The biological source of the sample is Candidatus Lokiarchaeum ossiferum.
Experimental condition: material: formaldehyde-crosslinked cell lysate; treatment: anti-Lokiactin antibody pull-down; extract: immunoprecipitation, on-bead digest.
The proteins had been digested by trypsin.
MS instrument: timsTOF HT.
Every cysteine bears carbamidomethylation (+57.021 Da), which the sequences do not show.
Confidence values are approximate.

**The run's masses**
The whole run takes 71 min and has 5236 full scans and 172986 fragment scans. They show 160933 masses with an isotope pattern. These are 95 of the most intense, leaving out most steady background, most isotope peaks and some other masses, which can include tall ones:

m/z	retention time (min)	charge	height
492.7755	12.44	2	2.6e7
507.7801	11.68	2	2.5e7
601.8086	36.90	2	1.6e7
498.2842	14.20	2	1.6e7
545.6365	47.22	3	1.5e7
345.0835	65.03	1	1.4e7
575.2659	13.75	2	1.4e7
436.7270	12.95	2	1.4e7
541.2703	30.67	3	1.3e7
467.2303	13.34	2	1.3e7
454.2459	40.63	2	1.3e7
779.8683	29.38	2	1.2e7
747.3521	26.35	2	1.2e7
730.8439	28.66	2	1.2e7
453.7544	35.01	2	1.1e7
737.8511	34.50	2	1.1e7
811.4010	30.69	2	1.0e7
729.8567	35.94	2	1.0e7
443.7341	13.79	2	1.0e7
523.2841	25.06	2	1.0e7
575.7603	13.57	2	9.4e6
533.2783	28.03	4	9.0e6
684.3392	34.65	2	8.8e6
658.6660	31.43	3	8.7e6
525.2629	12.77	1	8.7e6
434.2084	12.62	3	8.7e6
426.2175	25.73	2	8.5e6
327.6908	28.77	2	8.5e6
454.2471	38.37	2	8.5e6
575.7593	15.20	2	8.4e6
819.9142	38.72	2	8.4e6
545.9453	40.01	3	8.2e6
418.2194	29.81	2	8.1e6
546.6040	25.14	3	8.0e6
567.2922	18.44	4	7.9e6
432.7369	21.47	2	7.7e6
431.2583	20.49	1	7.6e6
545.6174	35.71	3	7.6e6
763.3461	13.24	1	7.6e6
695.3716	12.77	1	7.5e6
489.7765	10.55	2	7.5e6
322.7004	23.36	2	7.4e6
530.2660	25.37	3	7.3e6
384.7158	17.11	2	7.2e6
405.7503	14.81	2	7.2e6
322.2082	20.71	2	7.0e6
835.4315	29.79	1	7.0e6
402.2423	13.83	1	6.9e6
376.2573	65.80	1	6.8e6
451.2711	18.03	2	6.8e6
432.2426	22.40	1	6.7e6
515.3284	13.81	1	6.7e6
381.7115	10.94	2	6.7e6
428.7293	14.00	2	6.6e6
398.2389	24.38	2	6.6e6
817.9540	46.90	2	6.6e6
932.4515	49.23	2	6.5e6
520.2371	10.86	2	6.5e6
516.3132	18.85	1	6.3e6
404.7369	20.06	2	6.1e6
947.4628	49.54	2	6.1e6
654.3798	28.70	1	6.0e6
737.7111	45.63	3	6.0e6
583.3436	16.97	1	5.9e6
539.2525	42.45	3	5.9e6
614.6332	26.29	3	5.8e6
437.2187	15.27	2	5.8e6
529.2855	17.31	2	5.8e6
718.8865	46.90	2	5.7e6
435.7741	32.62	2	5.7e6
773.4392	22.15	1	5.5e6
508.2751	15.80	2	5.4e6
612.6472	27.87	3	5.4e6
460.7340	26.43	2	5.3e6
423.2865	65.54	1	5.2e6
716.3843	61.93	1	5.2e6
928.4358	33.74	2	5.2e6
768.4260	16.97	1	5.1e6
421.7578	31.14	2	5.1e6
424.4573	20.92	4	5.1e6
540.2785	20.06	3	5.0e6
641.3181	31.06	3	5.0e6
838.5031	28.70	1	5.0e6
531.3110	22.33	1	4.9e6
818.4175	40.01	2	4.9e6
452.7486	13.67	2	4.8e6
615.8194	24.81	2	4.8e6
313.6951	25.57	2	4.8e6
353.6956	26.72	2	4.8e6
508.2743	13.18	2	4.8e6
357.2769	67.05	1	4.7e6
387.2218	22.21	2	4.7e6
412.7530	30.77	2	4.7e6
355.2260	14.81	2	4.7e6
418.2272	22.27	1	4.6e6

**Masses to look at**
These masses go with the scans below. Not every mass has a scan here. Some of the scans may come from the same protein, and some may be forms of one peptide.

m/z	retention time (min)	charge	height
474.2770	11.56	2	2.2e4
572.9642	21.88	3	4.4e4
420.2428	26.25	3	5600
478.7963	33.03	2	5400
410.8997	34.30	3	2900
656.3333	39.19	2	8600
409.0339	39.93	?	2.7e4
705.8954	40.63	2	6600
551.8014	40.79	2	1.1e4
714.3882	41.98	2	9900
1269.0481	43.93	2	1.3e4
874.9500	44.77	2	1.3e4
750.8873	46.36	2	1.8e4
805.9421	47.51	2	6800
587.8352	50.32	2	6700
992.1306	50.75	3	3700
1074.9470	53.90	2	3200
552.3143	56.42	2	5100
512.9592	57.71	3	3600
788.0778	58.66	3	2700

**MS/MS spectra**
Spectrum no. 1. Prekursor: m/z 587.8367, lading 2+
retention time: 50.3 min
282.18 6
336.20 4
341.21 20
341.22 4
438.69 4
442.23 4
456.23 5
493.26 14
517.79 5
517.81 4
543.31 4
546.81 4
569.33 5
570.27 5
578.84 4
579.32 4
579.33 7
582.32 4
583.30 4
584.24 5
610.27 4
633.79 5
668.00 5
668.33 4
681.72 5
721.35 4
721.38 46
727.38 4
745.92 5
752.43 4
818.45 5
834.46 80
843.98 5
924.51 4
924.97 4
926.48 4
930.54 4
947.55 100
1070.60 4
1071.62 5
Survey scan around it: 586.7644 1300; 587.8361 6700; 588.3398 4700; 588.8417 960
What each peak is: 493.26 (y5); 721.38 (y7 +DL); 834.46 (y8 +L); 947.55 (y9 +L); 341.22 (b3 +NLL); 569.33 (b5 +LD); 924.51 (b9-NH3); 578.84 (precursor-H2O++); 579.32 (precursor-NH3++)
Candidate: NLLLDLTGTSK, probability 0.99

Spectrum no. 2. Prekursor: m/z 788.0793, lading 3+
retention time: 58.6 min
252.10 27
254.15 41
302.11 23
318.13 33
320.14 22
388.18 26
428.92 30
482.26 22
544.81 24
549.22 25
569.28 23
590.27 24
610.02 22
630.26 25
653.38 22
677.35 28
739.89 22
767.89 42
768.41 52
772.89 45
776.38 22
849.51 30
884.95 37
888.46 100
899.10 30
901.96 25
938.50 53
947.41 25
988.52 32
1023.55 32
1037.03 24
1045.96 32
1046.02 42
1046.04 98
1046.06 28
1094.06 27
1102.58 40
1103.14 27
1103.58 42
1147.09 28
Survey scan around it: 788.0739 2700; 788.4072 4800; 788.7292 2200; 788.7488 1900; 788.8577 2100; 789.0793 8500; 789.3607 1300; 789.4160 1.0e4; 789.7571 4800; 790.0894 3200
What each peak is: 849.51 (y7); 767.89 (y13++); 888.46 (y16++ +GAL); 988.52 (y18++ +TV); 1046.04 (y19++ +D); 1102.58 (y20++ +I); 569.28 (b12++); 1037.03 (y19-H2O++); 1094.06 (y20-NH3++); 254.15 (b3-H2O)
Candidate: ASIDTVGALGDHNVYLLYEIAK, probability 0.90

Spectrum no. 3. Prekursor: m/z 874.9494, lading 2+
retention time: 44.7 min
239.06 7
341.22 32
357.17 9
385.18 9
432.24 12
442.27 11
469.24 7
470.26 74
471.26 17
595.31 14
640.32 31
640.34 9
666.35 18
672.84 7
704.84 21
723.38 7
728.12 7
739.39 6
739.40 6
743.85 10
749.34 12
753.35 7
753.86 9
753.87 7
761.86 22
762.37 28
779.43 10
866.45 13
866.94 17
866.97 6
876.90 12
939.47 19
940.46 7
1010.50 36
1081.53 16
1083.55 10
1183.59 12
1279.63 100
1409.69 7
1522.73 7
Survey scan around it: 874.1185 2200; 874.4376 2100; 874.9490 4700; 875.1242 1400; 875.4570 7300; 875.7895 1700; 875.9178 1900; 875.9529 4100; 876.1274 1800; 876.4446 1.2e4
What each peak is: 432.24 (y4); 595.31 (y5 +Y); 666.35 (y6 +A); 779.43 (y7 +L); 939.47 (y8 +C); 1010.50 (y9 +A); 1081.53 (y10 +A); 1279.63 (y12 +PT); 640.32 (y12++); 704.84 (y13++ +E); 1522.73 (y14 +N); 761.86 (y14++); 341.22 (b3 +IIN); 470.26 (b4 +E); 739.40 (b7 +PTA); 1083.55 (b10 +ACL); 753.35 (y14-NH3++); 442.27 (a4); 866.45 (precursor-NH3++); 753.86 (y14-NH3++ M+1); 762.37 (y14++ M+1); 866.94 (precursor-NH3++ M+1)
Candidate: IINEPTAACLAYGIDK, probability 0.99

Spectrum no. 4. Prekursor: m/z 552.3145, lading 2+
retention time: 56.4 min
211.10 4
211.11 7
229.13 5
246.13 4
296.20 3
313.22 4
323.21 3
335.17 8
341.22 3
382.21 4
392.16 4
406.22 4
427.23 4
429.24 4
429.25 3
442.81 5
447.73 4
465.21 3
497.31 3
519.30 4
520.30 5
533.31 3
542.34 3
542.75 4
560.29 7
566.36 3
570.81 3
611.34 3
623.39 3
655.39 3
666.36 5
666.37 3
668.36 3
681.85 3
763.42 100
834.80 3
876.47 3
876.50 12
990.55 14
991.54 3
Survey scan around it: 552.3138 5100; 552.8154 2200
What each peak is: 406.22 (y4); 519.30 (y5 +I); 666.36 (y6 +F); 763.42 (y7 +P); 382.21 (y7++); 876.50 (y8 +L); 990.55 (y9 +N); 341.22 (b3 +INL); 211.11 (b2-NH3); 323.21 (b3-H2O); 313.22 (a3); 429.25 (PFIA internal); 560.29 (PFIAM internal)
Candidate: INLPFIAMGK, probability 0.99

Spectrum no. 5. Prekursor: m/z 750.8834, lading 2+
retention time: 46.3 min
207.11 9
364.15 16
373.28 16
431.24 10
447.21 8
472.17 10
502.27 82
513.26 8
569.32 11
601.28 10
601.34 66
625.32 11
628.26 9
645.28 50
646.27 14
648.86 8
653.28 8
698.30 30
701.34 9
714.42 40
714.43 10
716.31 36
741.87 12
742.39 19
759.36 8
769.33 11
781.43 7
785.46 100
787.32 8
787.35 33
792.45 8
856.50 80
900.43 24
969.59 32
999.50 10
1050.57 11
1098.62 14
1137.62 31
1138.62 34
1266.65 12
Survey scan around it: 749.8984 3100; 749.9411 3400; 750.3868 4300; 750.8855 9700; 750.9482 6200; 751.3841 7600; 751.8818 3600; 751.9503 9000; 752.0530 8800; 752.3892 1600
What each peak is: 373.28 (y3 +ILK); 1050.57 (y9); 1137.62 (y10 +S); 569.32 (y10++); 1266.65 (y11 +E); 364.15 (b3 +SFE); 625.32 (y11-NH3++); 207.11 (a2); 741.87 (precursor-H2O++); 1138.62 (y10 M+1)
Candidate: SFESGDTYQIILK, probability 0.90

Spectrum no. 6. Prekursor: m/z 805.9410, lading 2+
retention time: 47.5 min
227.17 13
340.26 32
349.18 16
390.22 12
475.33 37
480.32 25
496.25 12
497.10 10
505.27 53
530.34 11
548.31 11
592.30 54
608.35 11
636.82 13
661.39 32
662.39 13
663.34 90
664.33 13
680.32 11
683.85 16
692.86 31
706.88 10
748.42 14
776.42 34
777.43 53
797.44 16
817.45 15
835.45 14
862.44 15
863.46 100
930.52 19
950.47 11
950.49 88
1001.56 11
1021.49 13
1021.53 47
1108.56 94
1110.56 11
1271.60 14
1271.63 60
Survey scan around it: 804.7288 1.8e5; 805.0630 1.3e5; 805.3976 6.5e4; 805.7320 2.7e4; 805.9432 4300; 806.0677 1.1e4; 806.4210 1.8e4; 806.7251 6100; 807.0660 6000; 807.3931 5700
What each peak is: 349.18 (y3 +SSR); 505.27 (y5 +GV); 592.30 (y6 +S); 663.34 (y7 +A); 776.42 (y8 +L); 863.46 (y9 +S); 950.49 (y10 +S); 1021.53 (y11 +A); 1108.56 (y12 +S); 1271.63 (y13 +Y); 692.86 (y14++ +I); 227.17 (b2 +LL); 340.26 (b3 +I); 661.39 (b6 +YSA); 748.42 (b7 +S); 835.45 (b8 +S); 683.85 (y14-H2O++); 817.45 (b8-H2O); 930.52 (b9-H2O); 1001.56 (b10-H2O); 797.44 (precursor-NH3++)
Candidate: LLIYSASSLASGVSSR, probability 0.75; other, probability 0.25

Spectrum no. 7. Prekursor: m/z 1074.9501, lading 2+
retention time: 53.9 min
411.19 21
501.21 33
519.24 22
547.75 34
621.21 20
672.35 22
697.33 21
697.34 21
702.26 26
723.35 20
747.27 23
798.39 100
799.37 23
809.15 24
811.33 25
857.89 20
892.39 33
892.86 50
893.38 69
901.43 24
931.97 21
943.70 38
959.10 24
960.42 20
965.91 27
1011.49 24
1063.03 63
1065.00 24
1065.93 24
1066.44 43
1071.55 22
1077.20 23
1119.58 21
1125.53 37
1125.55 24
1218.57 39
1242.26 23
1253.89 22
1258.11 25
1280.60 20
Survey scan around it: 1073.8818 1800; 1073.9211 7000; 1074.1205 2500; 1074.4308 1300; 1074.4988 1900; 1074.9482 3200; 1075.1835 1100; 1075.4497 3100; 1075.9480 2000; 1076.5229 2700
What each peak is: 697.33 (y5); 798.39 (y6 +T); 1011.49 (y8 +NV); 1125.53 (y9 +N); 892.39 (y14++); 965.91 (y15++ +F); 1065.93 (precursor-H2O++); 1066.44 (precursor-NH3++)
Candidate: MSFYGDCYNNVTYDLMR, probability 0.90

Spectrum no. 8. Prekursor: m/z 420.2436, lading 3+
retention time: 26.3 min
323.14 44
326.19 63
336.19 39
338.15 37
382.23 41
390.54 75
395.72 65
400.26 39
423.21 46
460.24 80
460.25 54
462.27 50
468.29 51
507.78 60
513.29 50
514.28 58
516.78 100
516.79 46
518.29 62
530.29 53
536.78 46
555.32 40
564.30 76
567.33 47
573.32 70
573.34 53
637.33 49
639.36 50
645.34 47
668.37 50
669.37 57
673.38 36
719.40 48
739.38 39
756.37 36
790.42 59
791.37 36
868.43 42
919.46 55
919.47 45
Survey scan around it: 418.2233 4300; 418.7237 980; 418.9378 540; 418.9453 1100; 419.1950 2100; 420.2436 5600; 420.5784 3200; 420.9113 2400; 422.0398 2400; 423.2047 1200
What each peak is: 468.29 (y4); 719.40 (y6 +HN); 790.42 (y7 +A); 395.72 (y7++); 919.47 (y8 +E); 460.24 (y8++); 516.79 (y9++ +L); 573.32 (y10++ +L); 507.78 (y9-H2O++); 323.14 (AHN internal); 338.15 (EAH internal)
Candidate: ILLEAHNAHLK, probability 0.75; other, probability 0.25

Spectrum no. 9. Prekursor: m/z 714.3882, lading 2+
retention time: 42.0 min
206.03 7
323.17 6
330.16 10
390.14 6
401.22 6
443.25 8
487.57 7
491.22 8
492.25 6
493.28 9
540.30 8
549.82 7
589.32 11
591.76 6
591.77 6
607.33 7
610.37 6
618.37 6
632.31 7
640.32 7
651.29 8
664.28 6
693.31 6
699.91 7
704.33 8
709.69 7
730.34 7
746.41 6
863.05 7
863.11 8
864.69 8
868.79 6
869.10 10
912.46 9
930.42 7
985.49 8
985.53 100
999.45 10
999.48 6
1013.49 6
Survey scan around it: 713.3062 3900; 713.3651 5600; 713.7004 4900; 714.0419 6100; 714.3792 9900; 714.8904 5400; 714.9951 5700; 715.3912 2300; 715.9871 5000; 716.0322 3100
What each peak is: 746.41 (y8); 985.53 (y11 +PAA); 493.28 (y11++); 549.82 (y12++ +I); 330.16 (b3 +SEI); 443.25 (b4 +I); 540.30 (b5 +P)
Candidate: SEIIPAAEGVSIGGK, probability 0.90

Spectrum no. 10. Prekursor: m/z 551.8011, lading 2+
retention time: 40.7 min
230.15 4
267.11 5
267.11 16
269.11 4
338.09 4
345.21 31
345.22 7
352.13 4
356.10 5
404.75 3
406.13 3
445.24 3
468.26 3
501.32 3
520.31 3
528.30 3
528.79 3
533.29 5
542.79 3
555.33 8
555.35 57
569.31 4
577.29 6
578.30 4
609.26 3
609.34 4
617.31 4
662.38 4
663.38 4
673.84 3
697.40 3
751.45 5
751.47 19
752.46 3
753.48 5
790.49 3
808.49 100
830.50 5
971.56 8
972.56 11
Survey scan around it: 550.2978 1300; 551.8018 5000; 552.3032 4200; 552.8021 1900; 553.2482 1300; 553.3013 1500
What each peak is: 345.21 (y3 +PTK); 555.35 (y5 +PL); 751.47 (y7 +PV); 808.49 (y8 +G); 404.75 (y8++); 971.56 (y9 +Y); 352.13 (b3 +MYG); 230.15 (y2-H2O); 790.49 (y8-H2O); 267.11 (a2); 542.79 (precursor-H2O++)
Candidate: MYGPVPLPTK, probability 0.99

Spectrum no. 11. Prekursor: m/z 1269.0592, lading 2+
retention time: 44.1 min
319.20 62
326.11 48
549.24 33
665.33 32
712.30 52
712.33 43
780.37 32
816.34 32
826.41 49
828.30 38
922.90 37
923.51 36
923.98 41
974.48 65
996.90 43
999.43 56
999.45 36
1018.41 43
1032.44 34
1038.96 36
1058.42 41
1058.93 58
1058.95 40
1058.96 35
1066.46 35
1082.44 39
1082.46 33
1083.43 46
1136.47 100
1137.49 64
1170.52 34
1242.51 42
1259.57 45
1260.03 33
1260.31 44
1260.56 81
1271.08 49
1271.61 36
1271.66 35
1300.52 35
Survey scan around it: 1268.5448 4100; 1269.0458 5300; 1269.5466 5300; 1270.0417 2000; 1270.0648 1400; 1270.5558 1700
What each peak is: -
Candidate: unidentified

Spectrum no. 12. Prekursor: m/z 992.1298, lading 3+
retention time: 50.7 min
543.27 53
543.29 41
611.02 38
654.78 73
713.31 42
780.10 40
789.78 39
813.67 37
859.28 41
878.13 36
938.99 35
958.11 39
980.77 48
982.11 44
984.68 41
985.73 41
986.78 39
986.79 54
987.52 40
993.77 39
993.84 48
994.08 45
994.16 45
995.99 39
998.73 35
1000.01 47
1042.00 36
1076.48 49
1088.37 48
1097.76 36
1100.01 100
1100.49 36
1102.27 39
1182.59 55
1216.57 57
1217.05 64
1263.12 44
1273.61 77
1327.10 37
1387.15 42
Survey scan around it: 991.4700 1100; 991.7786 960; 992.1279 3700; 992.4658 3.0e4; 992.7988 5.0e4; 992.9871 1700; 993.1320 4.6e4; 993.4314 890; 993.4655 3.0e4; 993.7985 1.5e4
What each peak is: 1042.00 (y17++); 1216.57 (y20++ +YAD); 1387.15 (y23++ +DIL); 543.27 (b5)
Candidate: NSDILYADSWMSYGIPKDEEEERVK, probability 0.60; other, probability 0.40

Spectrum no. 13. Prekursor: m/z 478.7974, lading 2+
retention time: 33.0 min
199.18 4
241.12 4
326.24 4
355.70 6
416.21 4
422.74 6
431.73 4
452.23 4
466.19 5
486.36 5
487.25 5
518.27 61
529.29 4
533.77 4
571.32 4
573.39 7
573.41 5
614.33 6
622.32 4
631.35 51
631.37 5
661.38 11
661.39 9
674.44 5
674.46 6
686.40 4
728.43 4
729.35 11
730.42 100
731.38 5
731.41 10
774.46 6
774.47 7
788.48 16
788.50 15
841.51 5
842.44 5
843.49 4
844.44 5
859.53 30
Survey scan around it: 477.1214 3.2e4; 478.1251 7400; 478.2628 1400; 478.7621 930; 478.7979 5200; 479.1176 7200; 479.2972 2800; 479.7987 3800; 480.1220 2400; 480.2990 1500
What each peak is: 518.27 (y5); 631.35 (y6 +I); 730.42 (y7 +V); 326.24 (b3 +IIV); 614.33 (y6-NH3)
Candidate: IIVIGATNR, probability 0.99

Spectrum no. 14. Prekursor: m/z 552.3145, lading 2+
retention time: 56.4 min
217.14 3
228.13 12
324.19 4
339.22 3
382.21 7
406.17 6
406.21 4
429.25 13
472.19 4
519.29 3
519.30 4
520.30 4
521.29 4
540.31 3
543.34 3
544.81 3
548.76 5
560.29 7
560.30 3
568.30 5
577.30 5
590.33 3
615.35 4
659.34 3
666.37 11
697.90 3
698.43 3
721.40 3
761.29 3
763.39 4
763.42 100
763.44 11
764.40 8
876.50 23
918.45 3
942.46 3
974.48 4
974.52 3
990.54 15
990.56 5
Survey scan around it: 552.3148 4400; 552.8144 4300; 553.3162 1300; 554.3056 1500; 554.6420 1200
Same precursor as scan 4 and at about the same time. The peaks in common include that scan's y4, y5, y6, y7, y7++, y8 and y9.
What each peak is: 406.21 (y4); 519.29 (y5 +I); 666.37 (y6 +F); 763.42 (y7 +P); 382.21 (y7++); 876.50 (y8 +L); 990.54 (y9 +N); 228.13 (b2 +IN); 698.43 (b6); 324.19 (b3-NH3); 560.29 (PFIAM internal)
Candidate: INLPFIAMGK, probability 0.99

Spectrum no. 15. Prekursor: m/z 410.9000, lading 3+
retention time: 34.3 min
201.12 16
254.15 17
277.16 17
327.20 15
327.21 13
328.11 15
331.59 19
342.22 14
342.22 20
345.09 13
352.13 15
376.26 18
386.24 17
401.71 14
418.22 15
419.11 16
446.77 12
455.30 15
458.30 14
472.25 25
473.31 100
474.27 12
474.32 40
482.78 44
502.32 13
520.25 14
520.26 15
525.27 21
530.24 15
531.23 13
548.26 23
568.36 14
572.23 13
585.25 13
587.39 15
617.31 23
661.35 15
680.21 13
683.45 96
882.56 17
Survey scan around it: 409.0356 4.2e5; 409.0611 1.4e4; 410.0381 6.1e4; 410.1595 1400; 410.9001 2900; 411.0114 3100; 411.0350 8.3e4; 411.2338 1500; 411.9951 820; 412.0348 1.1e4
Against scan 10, this peptide measures about 128.09 Da heavier. The peaks in common include that scan's b3. Shifted by that mass: scan 10's y3 to 473.31 (y4 here), y5 to 683.45 (y6 here).
What each peak is: 376.26 (y3 +TKK); 473.31 (y4 +P); 683.45 (y6 +PL); 342.22 (y6++); 352.13 (b3 +MYG); 548.26 (b5 +PV); 455.30 (y4-H2O); 530.24 (b5-H2O); 520.26 (a5); 254.15 (GPV internal)
Candidate: MYGPVPLPTKK, probability 0.90

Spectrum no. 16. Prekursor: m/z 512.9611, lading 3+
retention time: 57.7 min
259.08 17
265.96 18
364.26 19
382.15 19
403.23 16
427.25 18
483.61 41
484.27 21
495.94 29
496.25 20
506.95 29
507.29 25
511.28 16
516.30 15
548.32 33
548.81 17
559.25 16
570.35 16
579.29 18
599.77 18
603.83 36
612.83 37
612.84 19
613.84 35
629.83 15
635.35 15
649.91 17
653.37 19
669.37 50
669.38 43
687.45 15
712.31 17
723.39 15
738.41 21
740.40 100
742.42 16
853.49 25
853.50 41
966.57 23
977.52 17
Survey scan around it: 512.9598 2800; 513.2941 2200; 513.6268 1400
What each peak is: 403.23 (y3 +LDR); 653.37 (y5 +HI); 740.40 (y6 +S); 853.49 (y7 +I); 427.25 (y7++); 966.57 (y8 +L); 548.32 (y9++ +E); 612.84 (y10++ +E); 669.38 (y11++ +L); 511.28 (b9++); 603.83 (y10-H2O++); 506.95 (precursor-H2O+++); 507.29 (precursor-NH3+++)
Candidate: AKLEELISHILDR, probability 0.99

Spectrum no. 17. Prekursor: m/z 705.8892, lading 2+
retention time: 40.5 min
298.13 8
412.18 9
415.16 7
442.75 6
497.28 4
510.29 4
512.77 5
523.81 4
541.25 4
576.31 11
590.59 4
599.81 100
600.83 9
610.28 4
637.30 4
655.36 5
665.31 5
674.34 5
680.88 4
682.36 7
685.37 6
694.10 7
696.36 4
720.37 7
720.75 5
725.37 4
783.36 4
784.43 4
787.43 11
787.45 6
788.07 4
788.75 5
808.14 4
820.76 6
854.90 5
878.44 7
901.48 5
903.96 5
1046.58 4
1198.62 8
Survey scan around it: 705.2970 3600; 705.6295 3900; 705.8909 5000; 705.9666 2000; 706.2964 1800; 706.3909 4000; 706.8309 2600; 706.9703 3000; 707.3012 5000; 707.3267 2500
What each peak is: 787.45 (y7); 901.48 (y8 +N); 1198.62 (y11 +PAE); 599.81 (y11++); 510.29 (b5); 412.18 (PAEN internal); 610.28 (PAENPT internal)
Candidate: IVPAENPTFIPGR, probability 0.90

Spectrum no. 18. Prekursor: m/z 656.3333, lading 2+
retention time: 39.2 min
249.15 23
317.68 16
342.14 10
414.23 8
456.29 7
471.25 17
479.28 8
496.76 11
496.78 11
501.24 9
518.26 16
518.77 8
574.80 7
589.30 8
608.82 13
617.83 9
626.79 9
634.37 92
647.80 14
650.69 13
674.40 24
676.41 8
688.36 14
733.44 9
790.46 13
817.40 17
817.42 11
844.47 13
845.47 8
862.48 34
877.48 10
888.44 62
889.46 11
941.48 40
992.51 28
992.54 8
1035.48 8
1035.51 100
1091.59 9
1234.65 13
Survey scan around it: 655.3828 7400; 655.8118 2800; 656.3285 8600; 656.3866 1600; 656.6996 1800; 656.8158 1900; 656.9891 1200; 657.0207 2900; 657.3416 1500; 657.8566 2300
What each peak is: 688.36 (y6); 817.40 (y7 +E); 888.44 (y8 +A); 1035.51 (y9 +F); 518.26 (y9++); 574.80 (y10++ +I)
Candidate: YIFAENANELK, probability 0.99

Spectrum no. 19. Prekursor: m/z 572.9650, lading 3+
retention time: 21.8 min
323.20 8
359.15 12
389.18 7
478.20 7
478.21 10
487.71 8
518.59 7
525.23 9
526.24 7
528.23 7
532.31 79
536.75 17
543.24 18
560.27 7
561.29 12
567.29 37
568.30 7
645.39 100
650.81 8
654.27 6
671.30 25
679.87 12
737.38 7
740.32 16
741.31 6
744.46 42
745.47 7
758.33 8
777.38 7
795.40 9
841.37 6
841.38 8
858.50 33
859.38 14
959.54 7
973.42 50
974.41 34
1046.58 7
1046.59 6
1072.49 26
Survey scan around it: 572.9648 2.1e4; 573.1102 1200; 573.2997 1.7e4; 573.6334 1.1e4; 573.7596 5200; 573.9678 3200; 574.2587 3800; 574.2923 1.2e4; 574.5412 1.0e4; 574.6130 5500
What each peak is: -
Candidate: not identified

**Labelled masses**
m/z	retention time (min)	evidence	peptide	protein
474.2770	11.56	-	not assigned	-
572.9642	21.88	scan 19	not assigned	-
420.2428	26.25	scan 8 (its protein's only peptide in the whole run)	ILLEAHNAHLK (uncertain)	Bifunctional protein GlmU (A0ABY6HV18), if the peptide is right (rests on one peptide)
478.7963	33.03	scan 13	IIVIGATNR	VCP-like ATPase (A0ABY6HYW3)
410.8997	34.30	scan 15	MYGPVPLPTKK	rps10
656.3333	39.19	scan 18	YIFAENANELK	VWFA domain-containing protein (A0ABY6HYV6)
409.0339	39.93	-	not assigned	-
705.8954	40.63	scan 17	IVPAENPTFIPGR	phenylalanine--tRNA ligase (A0ABY6HRR2)
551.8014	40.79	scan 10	MYGPVPLPTK	rps10
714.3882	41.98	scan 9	SEIIPAAEGVSIGGK	dnaK
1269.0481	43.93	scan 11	not assigned	-
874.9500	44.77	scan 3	IINEPTAACLAYGIDK	dnaK
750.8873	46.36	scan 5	SFESGDTYQIILK	VWFA domain-containing protein (A0ABY6HYV6)
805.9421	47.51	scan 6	LLIYSASSLASGVSSR (uncertain)	-
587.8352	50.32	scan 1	NLLLDLTGTSK	phenylalanine--tRNA ligase (A0ABY6HRR2)
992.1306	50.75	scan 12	NSDILYADSWMSYGIPKDEEEERVK (uncertain)	Ornithine carbamoyltransferase (A0ABY6HXZ8), if the peptide is right
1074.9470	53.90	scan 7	MSFYGDCYNNVTYDLMR	Ornithine carbamoyltransferase (A0ABY6HXZ8)
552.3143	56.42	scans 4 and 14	INLPFIAMGK	dnaK
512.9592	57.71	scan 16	AKLEELISHILDR	dnaK
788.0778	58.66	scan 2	ASIDTVGALGDHNVYLLYEIAK	VWFA domain-containing protein (A0ABY6HYV6)

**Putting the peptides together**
- Scans 1 and 17: 2 peptides of phenylalanine--tRNA ligase (NEF87_002479, A0ABY6HRR2). These scans cover residues 230-240 and 506-518 of its 563 residues.
- Scans 2, 5 and 18: 3 peptides of VWFA domain-containing protein (NEF87_004999, A0ABY6HYV6). These scans cover residues 180-201, 207-217 and 281-293 of its 383 residues.
- Scans 3, 4, 9, 14 and 16: 4 peptides of Chaperone protein DnaK (dnaK, A0ABY6HR90). These scans cover residues 32-46, 156-171, 266-275 and 289-301 of its 658 residues.
- Scans 10 and 15: 2 peptides of Small ribosomal subunit protein uS10 (rps10, A0ABY6HK25). These scans cover residues 34-44 of its 101 residues.